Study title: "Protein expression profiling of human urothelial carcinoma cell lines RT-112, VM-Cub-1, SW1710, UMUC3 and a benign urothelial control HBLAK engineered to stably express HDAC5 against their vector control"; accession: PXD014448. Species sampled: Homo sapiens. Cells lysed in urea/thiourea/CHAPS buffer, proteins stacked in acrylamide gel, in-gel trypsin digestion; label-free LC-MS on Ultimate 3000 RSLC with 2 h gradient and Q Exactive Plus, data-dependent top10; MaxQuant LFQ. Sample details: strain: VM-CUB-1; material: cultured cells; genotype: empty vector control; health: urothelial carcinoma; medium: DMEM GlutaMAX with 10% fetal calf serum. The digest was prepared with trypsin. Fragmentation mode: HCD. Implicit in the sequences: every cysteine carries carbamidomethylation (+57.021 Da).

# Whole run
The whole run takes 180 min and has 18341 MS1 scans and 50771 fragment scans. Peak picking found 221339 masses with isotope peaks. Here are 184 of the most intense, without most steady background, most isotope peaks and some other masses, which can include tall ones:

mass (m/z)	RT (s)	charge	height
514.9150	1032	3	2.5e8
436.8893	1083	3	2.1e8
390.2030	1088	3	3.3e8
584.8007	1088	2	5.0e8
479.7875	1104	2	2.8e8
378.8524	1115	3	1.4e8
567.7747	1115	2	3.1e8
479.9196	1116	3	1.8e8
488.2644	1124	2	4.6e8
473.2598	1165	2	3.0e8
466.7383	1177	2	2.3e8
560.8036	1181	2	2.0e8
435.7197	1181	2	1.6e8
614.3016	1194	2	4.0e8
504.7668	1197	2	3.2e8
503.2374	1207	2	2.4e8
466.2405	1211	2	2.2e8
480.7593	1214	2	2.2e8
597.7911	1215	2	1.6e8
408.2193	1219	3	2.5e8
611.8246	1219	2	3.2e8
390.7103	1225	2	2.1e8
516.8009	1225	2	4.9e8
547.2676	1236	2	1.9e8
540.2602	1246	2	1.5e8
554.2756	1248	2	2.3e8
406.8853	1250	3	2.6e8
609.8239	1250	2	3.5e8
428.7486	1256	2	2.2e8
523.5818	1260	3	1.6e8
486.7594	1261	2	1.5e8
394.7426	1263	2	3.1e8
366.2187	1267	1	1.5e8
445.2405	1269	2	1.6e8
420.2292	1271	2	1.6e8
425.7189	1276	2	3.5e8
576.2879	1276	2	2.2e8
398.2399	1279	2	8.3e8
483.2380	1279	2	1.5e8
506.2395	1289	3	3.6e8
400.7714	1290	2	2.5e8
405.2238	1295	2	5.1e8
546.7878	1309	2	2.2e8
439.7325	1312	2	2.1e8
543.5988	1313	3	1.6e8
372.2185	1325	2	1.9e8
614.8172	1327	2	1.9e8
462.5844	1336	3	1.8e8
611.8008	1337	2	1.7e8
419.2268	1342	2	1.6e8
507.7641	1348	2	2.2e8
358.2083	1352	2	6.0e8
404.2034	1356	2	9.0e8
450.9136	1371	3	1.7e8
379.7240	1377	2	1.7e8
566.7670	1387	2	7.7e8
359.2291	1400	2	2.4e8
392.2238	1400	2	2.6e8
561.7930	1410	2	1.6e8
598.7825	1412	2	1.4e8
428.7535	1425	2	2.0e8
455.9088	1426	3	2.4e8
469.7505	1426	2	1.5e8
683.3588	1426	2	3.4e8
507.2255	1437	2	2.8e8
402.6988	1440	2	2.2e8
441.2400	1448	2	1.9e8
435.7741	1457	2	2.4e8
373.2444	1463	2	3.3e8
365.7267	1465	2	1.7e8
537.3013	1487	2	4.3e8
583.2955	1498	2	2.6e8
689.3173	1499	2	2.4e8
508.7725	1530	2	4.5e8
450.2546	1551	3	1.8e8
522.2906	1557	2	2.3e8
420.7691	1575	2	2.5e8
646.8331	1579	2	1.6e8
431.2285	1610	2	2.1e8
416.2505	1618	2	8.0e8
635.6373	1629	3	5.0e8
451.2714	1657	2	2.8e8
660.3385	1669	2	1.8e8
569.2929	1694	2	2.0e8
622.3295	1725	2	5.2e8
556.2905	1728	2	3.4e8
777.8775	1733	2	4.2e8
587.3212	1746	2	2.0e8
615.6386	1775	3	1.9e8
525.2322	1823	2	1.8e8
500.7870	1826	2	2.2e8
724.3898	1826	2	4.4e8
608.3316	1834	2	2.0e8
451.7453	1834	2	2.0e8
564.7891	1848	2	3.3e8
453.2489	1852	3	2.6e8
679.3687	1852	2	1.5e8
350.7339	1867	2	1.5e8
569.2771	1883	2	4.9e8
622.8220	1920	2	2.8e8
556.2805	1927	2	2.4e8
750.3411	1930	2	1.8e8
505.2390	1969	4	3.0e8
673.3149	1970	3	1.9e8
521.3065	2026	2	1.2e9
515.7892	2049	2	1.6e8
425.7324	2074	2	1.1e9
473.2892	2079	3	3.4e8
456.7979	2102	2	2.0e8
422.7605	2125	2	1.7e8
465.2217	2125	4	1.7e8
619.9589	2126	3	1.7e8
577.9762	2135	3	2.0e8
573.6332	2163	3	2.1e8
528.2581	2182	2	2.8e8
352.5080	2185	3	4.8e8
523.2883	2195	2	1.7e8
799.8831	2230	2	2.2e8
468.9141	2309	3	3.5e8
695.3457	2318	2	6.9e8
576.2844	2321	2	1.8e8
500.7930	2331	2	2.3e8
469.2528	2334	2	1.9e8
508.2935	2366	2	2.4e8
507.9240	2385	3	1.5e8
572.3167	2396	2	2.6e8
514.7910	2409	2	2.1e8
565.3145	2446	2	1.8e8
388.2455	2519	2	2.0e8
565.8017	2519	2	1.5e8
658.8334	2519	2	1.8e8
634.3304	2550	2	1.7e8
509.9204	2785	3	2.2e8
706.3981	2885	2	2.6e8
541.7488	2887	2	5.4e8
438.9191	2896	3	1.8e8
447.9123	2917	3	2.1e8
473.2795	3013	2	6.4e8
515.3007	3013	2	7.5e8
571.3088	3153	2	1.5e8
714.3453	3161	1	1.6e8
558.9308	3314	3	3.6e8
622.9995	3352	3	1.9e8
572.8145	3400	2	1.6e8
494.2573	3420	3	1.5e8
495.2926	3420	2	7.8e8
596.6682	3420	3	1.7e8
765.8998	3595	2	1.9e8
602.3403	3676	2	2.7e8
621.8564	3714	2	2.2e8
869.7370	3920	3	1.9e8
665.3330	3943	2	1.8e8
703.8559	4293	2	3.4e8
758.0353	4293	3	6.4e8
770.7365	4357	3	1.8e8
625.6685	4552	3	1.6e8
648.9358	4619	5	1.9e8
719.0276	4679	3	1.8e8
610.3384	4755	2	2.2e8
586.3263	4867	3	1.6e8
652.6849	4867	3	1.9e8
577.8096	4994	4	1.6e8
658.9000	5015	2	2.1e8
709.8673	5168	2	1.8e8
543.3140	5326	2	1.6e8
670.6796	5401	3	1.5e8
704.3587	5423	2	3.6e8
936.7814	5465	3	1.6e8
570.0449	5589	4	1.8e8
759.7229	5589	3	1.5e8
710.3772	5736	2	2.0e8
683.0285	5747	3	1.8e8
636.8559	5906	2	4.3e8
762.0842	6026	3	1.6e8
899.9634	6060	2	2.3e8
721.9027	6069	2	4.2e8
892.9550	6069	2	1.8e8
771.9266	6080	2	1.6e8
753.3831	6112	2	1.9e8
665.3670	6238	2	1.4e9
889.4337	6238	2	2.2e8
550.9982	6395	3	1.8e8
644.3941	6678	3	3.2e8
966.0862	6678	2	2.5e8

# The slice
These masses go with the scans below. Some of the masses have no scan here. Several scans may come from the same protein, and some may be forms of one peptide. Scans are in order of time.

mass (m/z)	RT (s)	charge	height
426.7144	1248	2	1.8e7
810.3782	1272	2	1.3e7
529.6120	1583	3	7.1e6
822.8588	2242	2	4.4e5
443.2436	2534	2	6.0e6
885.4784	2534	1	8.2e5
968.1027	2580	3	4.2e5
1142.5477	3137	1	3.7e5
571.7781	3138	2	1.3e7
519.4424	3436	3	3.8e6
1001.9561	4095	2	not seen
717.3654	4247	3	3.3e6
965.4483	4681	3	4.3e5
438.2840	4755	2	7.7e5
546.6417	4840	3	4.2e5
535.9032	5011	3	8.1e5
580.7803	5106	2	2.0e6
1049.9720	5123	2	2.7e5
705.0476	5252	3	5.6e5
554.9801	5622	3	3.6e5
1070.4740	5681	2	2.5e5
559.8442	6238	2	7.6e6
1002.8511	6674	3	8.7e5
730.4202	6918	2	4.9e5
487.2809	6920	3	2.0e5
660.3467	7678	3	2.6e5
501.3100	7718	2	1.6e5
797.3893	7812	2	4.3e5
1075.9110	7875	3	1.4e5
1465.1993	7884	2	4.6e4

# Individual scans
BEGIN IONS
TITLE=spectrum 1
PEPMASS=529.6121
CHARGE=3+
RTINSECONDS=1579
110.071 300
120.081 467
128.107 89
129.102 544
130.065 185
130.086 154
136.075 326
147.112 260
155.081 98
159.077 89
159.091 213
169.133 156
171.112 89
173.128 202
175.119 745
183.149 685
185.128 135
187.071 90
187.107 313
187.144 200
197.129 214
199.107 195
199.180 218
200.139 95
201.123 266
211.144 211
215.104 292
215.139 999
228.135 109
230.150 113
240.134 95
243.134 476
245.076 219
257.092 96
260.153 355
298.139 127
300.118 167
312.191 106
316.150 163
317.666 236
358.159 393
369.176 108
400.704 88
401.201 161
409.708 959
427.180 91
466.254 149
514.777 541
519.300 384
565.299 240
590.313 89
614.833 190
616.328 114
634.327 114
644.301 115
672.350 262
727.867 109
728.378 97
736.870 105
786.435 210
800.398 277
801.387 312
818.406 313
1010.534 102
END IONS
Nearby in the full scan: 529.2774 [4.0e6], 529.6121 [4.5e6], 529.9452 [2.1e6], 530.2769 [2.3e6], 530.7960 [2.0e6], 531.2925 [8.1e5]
ID: IEDVTPIPSDSTRR via the M+1 peak (prob. 0.90)
Protein: Small ribosomal subunit protein uS11 (RPS14, P62263)
Assignments: internal TP-28 171.11; internal VT-28 173.13; y1 175.12; internal PI-28 183.15; internal DV-28 187.11; internal TP 199.11; internal VT 201.12; internal PI 211.14; internal DV 215.10; a2 215.14; b2 243.13; internal ED 245.08; y4^2+ 260.15; internal DVT-18 298.14; internal PSD 300.12; internal TPI 312.19; internal DVT 316.15; y5^2+ 317.67; b3 358.16; y7-18^2+ 400.70; y7-17^2+ 401.20; y7^2+ 409.71; y8^2+ 466.25; y9^2+ 514.78; y4 519.30; y10^2+ 565.30; y11^2+ 614.83; y5 634.33; internal PSDSTR 644.30; y12^2+ 672.35; y13-18^2+ 727.87; y13^2+ 736.87; y7-18 800.40; y7-17 801.39; y7 818.41; y9-18 1010.53

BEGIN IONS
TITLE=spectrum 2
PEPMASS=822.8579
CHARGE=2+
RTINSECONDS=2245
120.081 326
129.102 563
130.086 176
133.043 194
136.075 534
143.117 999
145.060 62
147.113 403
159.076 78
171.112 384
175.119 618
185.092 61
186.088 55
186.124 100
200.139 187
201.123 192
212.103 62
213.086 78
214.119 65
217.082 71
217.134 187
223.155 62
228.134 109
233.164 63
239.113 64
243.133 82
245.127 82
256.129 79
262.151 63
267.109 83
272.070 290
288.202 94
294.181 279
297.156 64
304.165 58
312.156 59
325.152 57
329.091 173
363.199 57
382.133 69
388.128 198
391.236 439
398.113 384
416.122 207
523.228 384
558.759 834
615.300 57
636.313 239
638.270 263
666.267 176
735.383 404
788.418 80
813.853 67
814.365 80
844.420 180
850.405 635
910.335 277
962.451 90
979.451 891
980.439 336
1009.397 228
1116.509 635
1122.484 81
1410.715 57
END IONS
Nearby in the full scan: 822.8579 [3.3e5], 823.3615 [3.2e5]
ID: CQ(-17.03)GSLHEDVICTSR (prob. 0.75)
Protein: DNA polymerase delta catalytic subunit (POLD1, P28340), if the peptide is right
Assignments: a1 133.04; internal GS 145.06; y1 175.12; internal SL 201.12; internal HE-28 239.11; y2-17 245.13; y2 262.15; internal HE 267.11; b2 272.07; b3 329.09; y3 363.20; internal HED 382.13; a4 388.13; b4-18 398.11; b4 416.12; y4 523.23; y9^2+ 558.76; y10^2+ 615.30; y5 636.31; a6 638.27; b6 666.27; y6 735.38; p-18^2+ 813.85; y7 850.41; b8 910.34; y8 979.45; b9 1009.40; y9 1116.51; b10 1122.48

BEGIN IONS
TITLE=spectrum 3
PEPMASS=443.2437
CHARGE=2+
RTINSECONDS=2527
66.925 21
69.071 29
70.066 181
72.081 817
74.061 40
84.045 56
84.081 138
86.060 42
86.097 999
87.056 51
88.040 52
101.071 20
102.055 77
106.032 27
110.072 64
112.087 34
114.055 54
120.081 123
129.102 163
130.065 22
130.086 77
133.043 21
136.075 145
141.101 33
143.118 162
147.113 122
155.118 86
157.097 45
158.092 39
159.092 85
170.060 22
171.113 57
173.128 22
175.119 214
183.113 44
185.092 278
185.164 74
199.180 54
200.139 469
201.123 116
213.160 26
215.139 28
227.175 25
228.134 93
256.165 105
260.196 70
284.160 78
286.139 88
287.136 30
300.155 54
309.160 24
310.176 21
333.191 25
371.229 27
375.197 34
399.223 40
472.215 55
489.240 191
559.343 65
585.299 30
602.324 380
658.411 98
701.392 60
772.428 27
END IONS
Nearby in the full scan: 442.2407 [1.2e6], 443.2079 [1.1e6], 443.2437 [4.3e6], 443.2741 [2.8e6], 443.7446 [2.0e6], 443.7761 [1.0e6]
ID: (+42.01)-AAVLNAER (prob. 0.99)
Protein: Golgi resident protein GCP60 (ACBD3, Q9H3P7)
Assignments: immonium V 72.08; immonium E-18 84.05; a1 86.06; immonium L/I 86.10; immonium N 87.06; immonium E 102.06; immonium R-17 112.09; b1 114.06; internal AV-28 143.12; a2 157.10; y1-17 158.09; internal AV 171.11; y1 175.12; b2 185.09; internal VL-28 185.16; internal LN-28 200.14; internal VL 213.16; internal LN 228.13; a3 256.17; b3 284.16; y2-17 287.14; y3 375.20; y4-17 472.22; y4 489.24; y5-17 585.30; y5 602.32; y6 701.39; y7 772.43

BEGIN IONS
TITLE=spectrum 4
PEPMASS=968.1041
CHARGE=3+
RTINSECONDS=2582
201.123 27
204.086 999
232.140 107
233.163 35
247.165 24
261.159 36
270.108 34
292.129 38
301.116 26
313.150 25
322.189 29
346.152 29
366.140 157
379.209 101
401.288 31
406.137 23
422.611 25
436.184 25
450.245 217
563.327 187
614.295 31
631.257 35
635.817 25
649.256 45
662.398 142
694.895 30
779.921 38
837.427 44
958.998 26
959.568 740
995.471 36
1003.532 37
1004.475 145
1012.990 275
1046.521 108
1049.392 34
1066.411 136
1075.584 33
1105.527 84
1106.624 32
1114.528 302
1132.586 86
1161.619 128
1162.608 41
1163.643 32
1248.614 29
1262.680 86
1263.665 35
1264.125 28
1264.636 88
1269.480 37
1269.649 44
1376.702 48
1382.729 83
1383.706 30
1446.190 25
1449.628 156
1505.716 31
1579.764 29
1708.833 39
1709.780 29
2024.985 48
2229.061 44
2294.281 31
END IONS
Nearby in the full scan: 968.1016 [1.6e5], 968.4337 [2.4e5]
ID: SSCGKENTSDPSLVIAFGR with an N-glycan of about 876 Da, composition not settled, taking the precursor as the M+1 isotope peak (prob. 0.90)
Protein: Lysosome-associated membrane glycoprotein 1 (LAMP1, P11279)
Assignments: internal SL 201.12; HexNAc oxonium 204.09; y2 232.14; internal CGK 346.15; HexHexNAc oxonium 366.14; y3 379.21; y4 450.25; y5 563.33; b6-18 631.26; b6 649.26; y6 662.40; y16-17^2+ 837.43; y9 959.57; Y0^2+ 1012.99; b10-17 1049.39; b10 1066.41; Y1^2+ 1114.53; y11 1161.62; y12 1262.68; y13 1376.70; Y0 2024.99

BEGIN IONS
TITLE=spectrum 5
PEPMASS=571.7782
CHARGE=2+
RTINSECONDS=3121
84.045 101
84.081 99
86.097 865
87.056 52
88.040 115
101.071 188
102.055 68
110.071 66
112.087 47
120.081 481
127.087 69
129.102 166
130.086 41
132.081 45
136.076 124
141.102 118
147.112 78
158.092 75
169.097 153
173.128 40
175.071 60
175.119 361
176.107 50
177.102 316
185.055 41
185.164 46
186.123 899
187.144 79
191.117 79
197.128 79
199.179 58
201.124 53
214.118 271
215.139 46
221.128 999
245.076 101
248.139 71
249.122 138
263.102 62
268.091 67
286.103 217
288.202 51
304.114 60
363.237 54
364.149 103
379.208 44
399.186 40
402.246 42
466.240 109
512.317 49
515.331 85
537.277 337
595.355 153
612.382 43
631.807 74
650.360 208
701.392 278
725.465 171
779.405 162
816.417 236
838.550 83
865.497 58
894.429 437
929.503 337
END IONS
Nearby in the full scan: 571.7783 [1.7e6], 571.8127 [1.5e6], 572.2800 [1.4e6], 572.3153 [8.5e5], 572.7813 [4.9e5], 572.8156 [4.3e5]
ID: TFDEIASGFR (prob. 0.99)
Protein: Solute carrier family 2, facilitated glucose transporter member 1 (SLC2A1, P11166)
Assignments: immonium E-18 84.05; immonium L/I 86.10; immonium D 88.04; immonium E 102.06; immonium R-17 112.09; immonium F 120.08; y1-17 158.09; y1 175.12; a2 221.13; internal DE 245.08; b2 249.12; internal FD 263.10; b3 364.15; y3 379.21; y4 466.24; y5 537.28; y6 650.36; y7 779.41; y8 894.43
Likely also present: NVLDGELLNR (2+, m/z 571.81): b2 214.12; y3 402.25; y4 515.33; y6 701.39; y7 816.42; y8 929.50

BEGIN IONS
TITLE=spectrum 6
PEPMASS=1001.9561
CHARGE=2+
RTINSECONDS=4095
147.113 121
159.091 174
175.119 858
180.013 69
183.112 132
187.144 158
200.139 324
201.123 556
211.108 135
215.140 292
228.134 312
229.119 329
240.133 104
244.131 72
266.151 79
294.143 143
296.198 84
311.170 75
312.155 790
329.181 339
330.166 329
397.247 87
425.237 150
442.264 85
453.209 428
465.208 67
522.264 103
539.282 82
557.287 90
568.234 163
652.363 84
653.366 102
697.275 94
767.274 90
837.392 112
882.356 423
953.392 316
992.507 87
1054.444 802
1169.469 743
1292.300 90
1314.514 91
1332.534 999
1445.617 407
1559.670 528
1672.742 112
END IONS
ID: EVTLNLYDTAGQEDYDR via the M+1 peak (prob. 0.90)
Assignments: y1 175.12; internal TL-28 187.14; internal LN-28 200.14; a2 201.12; b2-18 211.11; internal TL 215.14; internal LN 228.13; b2 229.12; internal TLN-18 311.17; b3-18 312.16; internal TLN 329.18; b3 330.17; b4-18 425.24; internal TLNL 442.26; y3 453.21; b5-18 539.28; b5 557.29; y4 568.23; b6-18 652.36; b6-18 13C 653.37; y5 697.28; y7 882.36; y8 953.39; y9 1054.44; y10 1169.47; y11-18 1314.51; y11 1332.53; y12 1445.62; y13 1559.67; y14 1672.74

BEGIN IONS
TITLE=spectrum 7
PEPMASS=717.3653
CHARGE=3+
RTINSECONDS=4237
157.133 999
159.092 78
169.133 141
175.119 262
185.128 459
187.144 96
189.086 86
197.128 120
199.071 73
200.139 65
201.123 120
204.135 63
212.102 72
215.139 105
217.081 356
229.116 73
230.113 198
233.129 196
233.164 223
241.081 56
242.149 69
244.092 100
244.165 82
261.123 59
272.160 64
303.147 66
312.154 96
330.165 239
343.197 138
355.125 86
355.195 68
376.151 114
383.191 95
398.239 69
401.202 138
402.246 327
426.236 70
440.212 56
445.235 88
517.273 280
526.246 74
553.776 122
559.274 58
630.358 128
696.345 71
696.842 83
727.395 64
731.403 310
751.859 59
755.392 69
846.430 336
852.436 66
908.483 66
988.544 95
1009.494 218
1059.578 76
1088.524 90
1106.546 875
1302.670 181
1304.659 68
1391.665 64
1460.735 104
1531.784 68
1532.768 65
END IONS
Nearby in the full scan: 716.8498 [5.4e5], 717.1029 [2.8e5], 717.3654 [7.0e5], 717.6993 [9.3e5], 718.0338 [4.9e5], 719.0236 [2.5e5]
ID: no peptide assigned

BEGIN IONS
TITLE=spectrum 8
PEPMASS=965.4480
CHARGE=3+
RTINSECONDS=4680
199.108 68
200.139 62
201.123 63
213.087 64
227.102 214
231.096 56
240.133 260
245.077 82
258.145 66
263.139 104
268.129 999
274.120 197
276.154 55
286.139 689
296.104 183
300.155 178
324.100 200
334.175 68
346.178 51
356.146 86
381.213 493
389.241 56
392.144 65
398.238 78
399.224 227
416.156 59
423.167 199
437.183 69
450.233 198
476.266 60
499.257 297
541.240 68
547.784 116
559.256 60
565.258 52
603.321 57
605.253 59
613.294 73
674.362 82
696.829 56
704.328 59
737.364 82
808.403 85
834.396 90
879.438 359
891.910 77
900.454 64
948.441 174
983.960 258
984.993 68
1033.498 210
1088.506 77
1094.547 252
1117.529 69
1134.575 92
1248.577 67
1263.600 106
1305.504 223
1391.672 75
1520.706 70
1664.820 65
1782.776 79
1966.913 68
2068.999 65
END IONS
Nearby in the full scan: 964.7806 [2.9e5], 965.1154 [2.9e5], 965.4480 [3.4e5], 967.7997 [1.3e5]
ID: none found

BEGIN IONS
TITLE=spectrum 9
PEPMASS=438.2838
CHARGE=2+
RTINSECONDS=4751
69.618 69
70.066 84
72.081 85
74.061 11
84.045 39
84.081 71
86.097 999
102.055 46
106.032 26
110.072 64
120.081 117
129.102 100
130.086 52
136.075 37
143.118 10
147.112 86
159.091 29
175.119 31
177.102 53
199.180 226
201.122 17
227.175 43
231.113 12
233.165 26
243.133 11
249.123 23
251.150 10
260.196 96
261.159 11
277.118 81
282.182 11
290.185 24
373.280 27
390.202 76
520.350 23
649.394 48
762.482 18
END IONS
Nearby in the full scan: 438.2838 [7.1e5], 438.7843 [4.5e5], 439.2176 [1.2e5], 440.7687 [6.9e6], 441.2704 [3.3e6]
ID: LIEFLLK (prob. 0.99)
Protein: Serine/threonine-protein phosphatase 6 regulatory subunit 3 (PPP6R3, Q5H9R7)
Assignments: immonium E-18 84.05; immonium K-17 84.08; immonium L/I 86.10; immonium E 102.06; immonium F 120.08; y1-18 129.10; y1-17 130.09; y1 147.11; a2 199.18; b2 227.18; internal FL-28 233.17; internal IE 243.13; internal EF-28 249.12; y2 260.20; internal FL 261.16; internal EF 277.12; y3 373.28; internal IEF 390.20; y4 520.35; y5 649.39; y6 762.48

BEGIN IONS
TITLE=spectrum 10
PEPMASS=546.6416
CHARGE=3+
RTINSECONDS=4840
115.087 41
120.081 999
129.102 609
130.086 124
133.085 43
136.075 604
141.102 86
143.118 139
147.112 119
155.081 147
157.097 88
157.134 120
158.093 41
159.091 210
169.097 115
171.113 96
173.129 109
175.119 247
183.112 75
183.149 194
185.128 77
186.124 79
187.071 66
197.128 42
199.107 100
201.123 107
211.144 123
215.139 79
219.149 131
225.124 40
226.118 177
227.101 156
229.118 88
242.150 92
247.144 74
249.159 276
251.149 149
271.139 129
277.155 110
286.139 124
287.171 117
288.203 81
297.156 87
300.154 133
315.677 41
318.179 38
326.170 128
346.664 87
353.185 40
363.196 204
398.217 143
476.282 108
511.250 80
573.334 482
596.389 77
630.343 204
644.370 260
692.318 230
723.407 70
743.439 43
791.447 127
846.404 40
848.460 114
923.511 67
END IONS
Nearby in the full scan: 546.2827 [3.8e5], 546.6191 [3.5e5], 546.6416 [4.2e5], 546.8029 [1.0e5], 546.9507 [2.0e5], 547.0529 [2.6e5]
ID: YLLPEVTVLDYGKK (prob. 0.75)
Protein: CTD small phosphatase-like protein (CTDSPL, O15194), if the peptide is right
Assignments: y1-18 129.10; y1-17 130.09; immonium Y 136.08; y1 147.11; a2 249.16; b2 277.16; y5-17^2+ 297.16; y6 723.41; y8 923.51

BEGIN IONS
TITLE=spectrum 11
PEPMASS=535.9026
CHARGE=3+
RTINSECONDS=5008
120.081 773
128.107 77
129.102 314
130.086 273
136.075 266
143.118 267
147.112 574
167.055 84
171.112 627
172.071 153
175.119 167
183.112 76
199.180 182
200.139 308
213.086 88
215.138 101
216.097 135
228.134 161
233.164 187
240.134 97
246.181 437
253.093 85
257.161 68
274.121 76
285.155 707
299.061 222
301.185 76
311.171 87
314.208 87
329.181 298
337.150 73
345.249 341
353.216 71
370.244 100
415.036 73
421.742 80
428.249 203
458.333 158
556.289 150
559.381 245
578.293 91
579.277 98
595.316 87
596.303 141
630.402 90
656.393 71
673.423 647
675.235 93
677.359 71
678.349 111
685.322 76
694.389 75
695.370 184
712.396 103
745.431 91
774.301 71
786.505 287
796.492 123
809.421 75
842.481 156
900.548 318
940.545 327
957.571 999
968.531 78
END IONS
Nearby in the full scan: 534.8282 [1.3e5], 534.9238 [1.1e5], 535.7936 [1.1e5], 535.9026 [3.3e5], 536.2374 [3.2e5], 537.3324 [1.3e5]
ID: DHGYSDVFEAYFR (prob. 0.90)
Protein: Xyloside xylosyltransferase 1 (XXYLT1, Q8NBI6)
Assignments: immonium F 120.08; immonium Y 136.08; y1 175.12; b2 253.09; y4 556.29; b6 675.24; y5 685.32; b7 774.30

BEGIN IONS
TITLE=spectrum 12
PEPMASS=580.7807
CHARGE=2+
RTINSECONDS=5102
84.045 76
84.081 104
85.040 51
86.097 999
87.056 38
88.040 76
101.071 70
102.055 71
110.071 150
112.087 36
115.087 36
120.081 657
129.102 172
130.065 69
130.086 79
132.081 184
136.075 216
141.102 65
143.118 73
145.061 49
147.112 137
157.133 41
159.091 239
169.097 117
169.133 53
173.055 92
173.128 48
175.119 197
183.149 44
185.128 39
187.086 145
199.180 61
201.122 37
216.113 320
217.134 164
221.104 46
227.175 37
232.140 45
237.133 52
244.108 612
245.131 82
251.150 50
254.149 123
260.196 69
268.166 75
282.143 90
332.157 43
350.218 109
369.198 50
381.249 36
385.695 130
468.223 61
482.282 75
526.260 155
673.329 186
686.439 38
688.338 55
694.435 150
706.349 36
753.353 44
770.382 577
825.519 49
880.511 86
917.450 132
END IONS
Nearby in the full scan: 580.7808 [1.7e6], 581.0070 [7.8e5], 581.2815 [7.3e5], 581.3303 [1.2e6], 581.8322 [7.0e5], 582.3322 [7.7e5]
ID: GWFPFSYTR (prob. 0.99)
Protein: BAR/IMD domain-containing adapter protein 2 (BAIAP2, Q9UQB8)
Assignments: immonium R-17 112.09; immonium F 120.08; immonium Y 136.08; immonium W 159.09; y1 175.12; a2 216.11; b2 244.11; internal PFS 332.16; y6^2+ 385.70; y4 526.26; y5 673.33; y6-17 753.35; y6 770.38; y7 917.45

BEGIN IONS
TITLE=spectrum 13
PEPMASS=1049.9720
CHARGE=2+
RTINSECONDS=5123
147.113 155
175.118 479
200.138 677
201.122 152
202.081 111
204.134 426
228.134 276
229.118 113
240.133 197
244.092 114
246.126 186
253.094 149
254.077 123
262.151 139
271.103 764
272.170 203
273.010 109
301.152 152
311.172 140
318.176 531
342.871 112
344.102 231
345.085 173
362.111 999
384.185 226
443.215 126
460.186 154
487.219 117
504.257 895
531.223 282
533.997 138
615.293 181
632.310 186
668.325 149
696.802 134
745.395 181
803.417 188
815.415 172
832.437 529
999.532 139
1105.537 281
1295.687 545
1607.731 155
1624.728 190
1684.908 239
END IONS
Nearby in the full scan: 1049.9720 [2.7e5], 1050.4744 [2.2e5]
ID: NSCISGNNFSWSLQWNGK (prob. 0.99)
Protein: Tripartite motif-containing protein 16 (TRIM16, O95361)
Assignments: y1 147.11; internal IS 201.12; b2 202.08; y2 204.13; y3-17 301.15; y3 318.18; b3-18 344.10; b3-17 345.09; b3 362.11; y4-17 487.22; y4 504.26; y5-17 615.29; y5 632.31; y6 745.40; y7-17 815.42; y7 832.44; y9 1105.54; y14-17 1607.73; y14 1624.73

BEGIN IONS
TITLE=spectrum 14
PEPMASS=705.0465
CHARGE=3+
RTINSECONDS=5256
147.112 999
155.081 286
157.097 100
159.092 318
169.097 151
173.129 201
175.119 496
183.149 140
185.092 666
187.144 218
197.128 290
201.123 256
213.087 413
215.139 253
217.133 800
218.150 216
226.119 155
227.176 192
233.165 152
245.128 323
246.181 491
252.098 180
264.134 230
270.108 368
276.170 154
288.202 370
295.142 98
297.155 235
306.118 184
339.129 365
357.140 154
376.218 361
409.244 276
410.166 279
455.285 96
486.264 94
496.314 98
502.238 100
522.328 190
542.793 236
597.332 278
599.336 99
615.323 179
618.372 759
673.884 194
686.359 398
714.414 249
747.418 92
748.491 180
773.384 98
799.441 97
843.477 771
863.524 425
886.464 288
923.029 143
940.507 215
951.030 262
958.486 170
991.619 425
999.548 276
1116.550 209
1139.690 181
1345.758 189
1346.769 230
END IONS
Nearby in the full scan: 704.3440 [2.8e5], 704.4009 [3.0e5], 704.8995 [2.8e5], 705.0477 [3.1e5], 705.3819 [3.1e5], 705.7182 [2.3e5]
ID: DPGSAPSLGDRVPYVIISAAK (prob. 0.90)
Protein: DNA polymerase delta catalytic subunit (POLD1, P28340)
Assignments: y1 147.11; a2 185.09; y2-17 201.12; b2 213.09; y2 218.15; b3-18 252.10; b3 270.11; b4-18 339.13; b4 357.14; y4 376.22; b5-18 410.17; y16^2+ 843.48; y19^2+ 951.03; y20^2+ 999.55

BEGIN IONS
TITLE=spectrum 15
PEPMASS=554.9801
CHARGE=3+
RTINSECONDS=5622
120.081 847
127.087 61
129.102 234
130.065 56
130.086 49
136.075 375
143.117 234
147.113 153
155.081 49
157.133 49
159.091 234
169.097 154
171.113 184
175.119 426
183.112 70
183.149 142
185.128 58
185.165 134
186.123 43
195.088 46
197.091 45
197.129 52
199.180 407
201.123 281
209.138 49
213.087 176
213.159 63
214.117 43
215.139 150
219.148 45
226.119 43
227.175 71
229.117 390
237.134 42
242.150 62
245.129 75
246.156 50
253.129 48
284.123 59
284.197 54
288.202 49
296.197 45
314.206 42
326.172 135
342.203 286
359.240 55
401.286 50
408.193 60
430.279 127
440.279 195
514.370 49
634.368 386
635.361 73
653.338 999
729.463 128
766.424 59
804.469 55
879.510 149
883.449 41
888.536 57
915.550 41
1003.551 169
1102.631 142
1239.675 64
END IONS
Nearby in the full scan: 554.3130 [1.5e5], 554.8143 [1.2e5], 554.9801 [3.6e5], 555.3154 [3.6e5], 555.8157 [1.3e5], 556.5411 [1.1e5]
ID: VNPLHVDSTWLLLR (prob. 0.90)
Protein: Mitochondrial glutathione transporter SLC25A39 (SLC25A39, Q9BZJ4)
Assignments: immonium W 159.09; y1 175.12; a2 186.12; b2-17 197.09; b2 214.12; y2 288.20; y3 401.29; y4 514.37; y7 888.54; y8 1003.55; y9 1102.63; y10 1239.68
Likely also present: VALVTASTDGIGFAIAR (3+, m/z 554.65): b2 171.11; y2 246.16; b3 284.20; y3 359.24; y4 430.28; y6 634.37; y8 804.47

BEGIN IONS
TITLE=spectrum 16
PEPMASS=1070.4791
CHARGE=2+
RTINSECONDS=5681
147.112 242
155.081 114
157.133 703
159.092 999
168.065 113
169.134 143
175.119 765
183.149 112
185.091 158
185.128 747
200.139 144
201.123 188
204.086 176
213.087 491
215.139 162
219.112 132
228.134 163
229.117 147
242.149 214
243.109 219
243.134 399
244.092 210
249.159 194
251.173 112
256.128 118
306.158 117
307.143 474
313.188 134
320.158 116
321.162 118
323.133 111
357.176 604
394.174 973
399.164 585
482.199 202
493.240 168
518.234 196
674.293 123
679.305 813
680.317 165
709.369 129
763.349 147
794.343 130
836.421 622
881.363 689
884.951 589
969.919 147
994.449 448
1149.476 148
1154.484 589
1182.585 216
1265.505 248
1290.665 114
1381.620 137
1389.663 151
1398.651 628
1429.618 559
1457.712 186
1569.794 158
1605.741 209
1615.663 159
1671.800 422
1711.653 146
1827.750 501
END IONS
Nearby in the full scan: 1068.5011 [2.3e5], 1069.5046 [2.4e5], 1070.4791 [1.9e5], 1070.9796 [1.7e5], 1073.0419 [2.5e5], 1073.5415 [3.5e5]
ID: ALQPDWFQCLSDGEVSCK (prob. 0.99)
Protein: Queuine tRNA-ribosyltransferase accessory subunit 2 (QTRT2, Q9H974)
Assignments: y1 147.11; a2 157.13; immonium W 159.09; internal PD-28 185.09; b2 185.13; internal LS 201.12; internal PD 213.09; internal EV 229.12; internal LQ 242.15; y2 307.14; b3 313.19; y3 394.17; internal PDW 399.16; y4 493.24; internal PDWFQ 674.29; y6 679.31; y7 794.34; y8 881.36; y16-17^2+ 969.92; y9 994.45; y10 1154.48; y11-17 1265.51; y12 1429.62; y13 1615.66; y15 1827.75

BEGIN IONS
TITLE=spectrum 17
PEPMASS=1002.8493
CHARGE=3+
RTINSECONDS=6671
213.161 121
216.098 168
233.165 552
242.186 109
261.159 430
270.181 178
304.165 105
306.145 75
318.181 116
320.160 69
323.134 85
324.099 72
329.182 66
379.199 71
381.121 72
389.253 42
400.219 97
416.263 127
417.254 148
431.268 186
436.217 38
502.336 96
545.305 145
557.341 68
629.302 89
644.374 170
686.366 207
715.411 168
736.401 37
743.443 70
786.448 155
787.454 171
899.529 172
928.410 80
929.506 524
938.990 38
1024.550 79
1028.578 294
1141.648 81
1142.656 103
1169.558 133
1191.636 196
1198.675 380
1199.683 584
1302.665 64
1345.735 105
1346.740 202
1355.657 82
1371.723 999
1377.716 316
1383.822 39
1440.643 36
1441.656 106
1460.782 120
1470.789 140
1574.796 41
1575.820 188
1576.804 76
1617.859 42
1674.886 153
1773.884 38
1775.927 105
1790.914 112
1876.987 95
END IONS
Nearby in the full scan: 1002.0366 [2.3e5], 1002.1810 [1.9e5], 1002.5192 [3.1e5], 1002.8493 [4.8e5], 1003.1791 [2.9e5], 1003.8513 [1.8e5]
ID: (+43.01)-FIIGVYCGLTTGFVPM(+15.99)YVGEVSPTALR (prob. 0.30)
Protein: Solute carrier family 2, facilitated glucose transporter member 1 (SLC2A1, P11166), if the peptide is right
Assignments: b2 304.17; a3 389.25; b3 417.25; y5 557.34; y6 644.37; b6 736.40; y7 743.44; y9 929.51; y10 1028.58; y11 1191.64; y13-64 1371.72; y14-64 1470.79; y15-64 1617.86; y16-64 1674.89; y17-64 1775.93; y18-64 1876.99

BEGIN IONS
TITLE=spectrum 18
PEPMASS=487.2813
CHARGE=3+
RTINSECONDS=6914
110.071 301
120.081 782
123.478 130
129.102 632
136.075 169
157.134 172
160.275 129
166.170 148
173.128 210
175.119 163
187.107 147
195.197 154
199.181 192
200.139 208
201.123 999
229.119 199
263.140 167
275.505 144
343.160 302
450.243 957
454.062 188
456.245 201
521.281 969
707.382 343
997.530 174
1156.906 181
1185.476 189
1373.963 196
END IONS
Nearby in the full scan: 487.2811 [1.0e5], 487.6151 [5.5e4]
ID: DLNIVVVSVAGAFR (prob. 0.99)
Protein: Atlastin-2 (ATL2, Q8NHH9)
Assignments: immonium F 120.08; y1 175.12; internal VS 187.11; a2 201.12; b2 229.12; b3 343.16; y4 450.24; b4 456.25; y5 521.28; y7 707.38

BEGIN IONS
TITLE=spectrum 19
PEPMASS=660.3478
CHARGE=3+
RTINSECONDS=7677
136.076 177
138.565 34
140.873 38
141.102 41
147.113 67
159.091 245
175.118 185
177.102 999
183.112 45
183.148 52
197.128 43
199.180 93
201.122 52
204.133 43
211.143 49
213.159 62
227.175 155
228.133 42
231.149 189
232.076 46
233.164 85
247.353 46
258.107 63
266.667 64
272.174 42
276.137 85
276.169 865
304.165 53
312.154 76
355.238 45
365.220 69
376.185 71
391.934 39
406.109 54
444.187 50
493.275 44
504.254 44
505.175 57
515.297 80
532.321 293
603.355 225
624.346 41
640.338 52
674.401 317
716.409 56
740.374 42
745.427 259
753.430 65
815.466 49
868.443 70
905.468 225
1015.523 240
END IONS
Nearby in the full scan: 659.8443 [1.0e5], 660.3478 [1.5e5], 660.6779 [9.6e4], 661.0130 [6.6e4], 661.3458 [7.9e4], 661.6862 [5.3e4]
ID: AGEWVGFTLLCAAAPLFR (prob. 0.90)
Protein: Peroxisomal leader peptide-processing protease (TYSND1, Q2T9J0)
Assignments: immonium W 159.09; y1 175.12; b3 258.11; y4^2+ 266.67; internal VGF 304.17; b4 444.19; y4-17 515.30; y4 532.32; y5 603.36; y6 674.40; y7 745.43; y8 905.47

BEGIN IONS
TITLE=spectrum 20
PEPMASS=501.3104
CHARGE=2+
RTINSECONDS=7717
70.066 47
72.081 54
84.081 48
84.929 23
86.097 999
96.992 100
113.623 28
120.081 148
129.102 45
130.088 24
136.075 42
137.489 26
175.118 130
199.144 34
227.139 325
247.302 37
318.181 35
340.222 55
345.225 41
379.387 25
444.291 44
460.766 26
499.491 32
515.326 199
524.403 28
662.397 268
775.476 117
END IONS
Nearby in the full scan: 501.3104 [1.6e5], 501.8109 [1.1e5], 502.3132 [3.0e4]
ID: (+42.01)-AILFAVVAR (prob. 0.99)
Protein: Vesicle-associated membrane protein 7 (VAMP7, P51809)
Assignments: immonium V 72.08; immonium L/I 86.10; immonium F 120.08; y1 175.12; a2 199.14; b2 227.14; internal FAV 318.18; b3 340.22; y3 345.23; y4 444.29; y5 515.33; y6 662.40; y7 775.48

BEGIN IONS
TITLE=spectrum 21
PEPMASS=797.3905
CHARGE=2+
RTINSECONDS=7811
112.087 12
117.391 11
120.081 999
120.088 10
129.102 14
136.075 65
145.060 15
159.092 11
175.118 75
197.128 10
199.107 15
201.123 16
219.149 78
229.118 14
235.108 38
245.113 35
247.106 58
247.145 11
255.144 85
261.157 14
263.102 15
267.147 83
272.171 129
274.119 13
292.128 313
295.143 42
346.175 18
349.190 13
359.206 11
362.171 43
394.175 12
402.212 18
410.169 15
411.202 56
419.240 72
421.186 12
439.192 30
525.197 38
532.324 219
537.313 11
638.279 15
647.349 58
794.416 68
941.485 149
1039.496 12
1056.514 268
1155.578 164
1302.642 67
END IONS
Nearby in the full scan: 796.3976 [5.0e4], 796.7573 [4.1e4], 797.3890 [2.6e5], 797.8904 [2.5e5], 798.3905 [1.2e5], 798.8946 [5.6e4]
ID: SGFFVDFFDIFPR (prob. 0.99)
Protein: von Willebrand factor A domain-containing protein 8 (VWA8, A3KMH1)
Assignments: immonium R-17 112.09; immonium F 120.08; b2 145.06; y1 175.12; internal DI-28 201.12; internal FV-28 219.15; internal DI 229.12; internal DF-28 235.11; internal FV 247.15; y2-17 255.14; internal IF 261.16; internal DF 263.10; internal FF-28 267.15; y2 272.17; b3-18 274.12; b3 292.13; internal FF 295.14; internal FVD 362.17; y3-17 402.21; internal DFF 410.17; a4 411.20; y3 419.24; b4-18 421.19; b4 439.19; internal DFFD 525.20; y4 532.32; y5 647.35; y6 794.42; y7 941.49; y8 1056.51; y9 1155.58; y10 1302.64

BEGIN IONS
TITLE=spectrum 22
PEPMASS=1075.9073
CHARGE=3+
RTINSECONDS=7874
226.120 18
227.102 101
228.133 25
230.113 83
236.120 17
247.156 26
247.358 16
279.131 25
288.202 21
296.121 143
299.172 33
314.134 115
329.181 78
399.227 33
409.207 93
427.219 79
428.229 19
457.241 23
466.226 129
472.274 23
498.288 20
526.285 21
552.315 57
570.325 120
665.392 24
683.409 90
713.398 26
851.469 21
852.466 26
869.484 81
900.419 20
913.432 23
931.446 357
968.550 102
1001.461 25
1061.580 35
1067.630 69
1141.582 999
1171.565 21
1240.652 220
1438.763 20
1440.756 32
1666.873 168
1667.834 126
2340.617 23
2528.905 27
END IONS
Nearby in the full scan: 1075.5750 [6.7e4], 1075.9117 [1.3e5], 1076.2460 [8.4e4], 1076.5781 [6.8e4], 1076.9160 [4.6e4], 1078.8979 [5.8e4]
ID: SAAVQLIWVVSQLYPESIVPIPSSNEEIR via the M+1 peak (prob. 0.75); or SAAVQLIWVVSQ(+0.98)LYPESIVPIPSSNEEIR (prob. 0.25)
Either deamidation, or the instrument picked a heavier isotope.
Protein: Integrator complex subunit 4 (INTS4, Q96HW7)
Assignments, assuming the first: internal PE 227.10; internal VQ 228.13; b3 230.11; y2 288.20; internal PES-18 296.12; internal AVQ 299.17; internal PES 314.13; b4 329.18; y3-18 399.23; internal PESI 427.22; b5 457.24; y8^2+ 466.23; internal PESIV 526.29; b6-18 552.32; b6 570.33; b7-18 665.39; b7 683.41; b8-18 851.47; b8-17 852.47; b8 869.48; y8-18 913.43; y8 931.45; b9 968.55; b10 1067.63; y10 1141.58; y11 1240.65; y13 1440.76; y15 1666.87

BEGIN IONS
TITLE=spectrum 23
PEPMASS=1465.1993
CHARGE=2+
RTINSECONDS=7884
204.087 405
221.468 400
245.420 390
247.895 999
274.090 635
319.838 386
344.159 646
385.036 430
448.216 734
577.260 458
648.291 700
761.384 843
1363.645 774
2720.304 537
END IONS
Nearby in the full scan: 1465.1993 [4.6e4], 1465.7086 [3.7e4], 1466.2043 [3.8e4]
ID: SESLSPYTTWLSTISDTDALLAEWDK (prob. 0.60)
Protein: von Willebrand factor A domain-containing protein 8 (VWA8, A3KMH1), if the peptide is right
Assignments: y3 448.22; y4 577.26; y5 648.29; y6 761.38; y12 1363.65

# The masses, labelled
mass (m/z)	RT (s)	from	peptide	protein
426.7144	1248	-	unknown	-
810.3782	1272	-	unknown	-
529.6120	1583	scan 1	IEDVTPIPSDSTRR via the M+1 peak	RPS14
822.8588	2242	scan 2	CQ(-17.03)GSLHEDVICTSR (uncertain)	POLD1, if the peptide is right
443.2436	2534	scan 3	(+42.01)-AAVLNAER	ACBD3
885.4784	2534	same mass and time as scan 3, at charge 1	(+42.01)-AAVLNAER	ACBD3
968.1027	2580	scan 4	SSCGKENTSDPSLVIAFGR, glycosylated (about 876 Da of glycan, composition uncertain), taking the precursor as the M+1 isotope peak	LAMP1
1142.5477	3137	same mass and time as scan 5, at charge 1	TFDEIASGFR	SLC2A1
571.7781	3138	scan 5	TFDEIASGFR	SLC2A1
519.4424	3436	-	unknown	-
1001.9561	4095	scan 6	EVTLNLYDTAGQEDYDR via the M+1 peak	-
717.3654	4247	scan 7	unknown	-
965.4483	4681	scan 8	unknown	-
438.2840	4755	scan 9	LIEFLLK	PPP6R3
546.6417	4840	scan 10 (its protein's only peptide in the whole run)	YLLPEVTVLDYGKK (uncertain)	CTDSPL, if the peptide is right (rests on one peptide)
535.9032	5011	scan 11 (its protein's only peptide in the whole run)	DHGYSDVFEAYFR	XXYLT1 (rests on one peptide)
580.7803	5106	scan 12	GWFPFSYTR	BAIAP2
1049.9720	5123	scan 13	NSCISGNNFSWSLQWNGK	TRIM16
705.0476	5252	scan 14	DPGSAPSLGDRVPYVIISAAK	POLD1
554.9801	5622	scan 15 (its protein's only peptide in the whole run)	VNPLHVDSTWLLLR	SLC25A39 (rests on one peptide)
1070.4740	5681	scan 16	ALQPDWFQCLSDGEVSCK	QTRT2
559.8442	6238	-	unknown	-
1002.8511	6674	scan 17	(+43.01)-FIIGVYCGLTTGFVPM(+15.99)YVGEVSPTALR (only a guess)	SLC2A1, if the peptide is right
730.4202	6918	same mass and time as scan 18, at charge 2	DLNIVVVSVAGAFR	ATL2
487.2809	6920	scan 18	DLNIVVVSVAGAFR	ATL2
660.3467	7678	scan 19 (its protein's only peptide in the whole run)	AGEWVGFTLLCAAAPLFR	TYSND1 (rests on one peptide)
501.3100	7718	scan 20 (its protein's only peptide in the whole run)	(+42.01)-AILFAVVAR	VAMP7 (rests on one peptide)
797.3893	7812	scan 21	SGFFVDFFDIFPR	VWA8
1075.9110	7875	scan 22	SAAVQLIWVVSQLYPESIVPIPSSNEEIR via the M+1 peak (uncertain)	INTS4
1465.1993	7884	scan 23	SESLSPYTTWLSTISDTDALLAEWDK (uncertain)	VWA8, if the peptide is right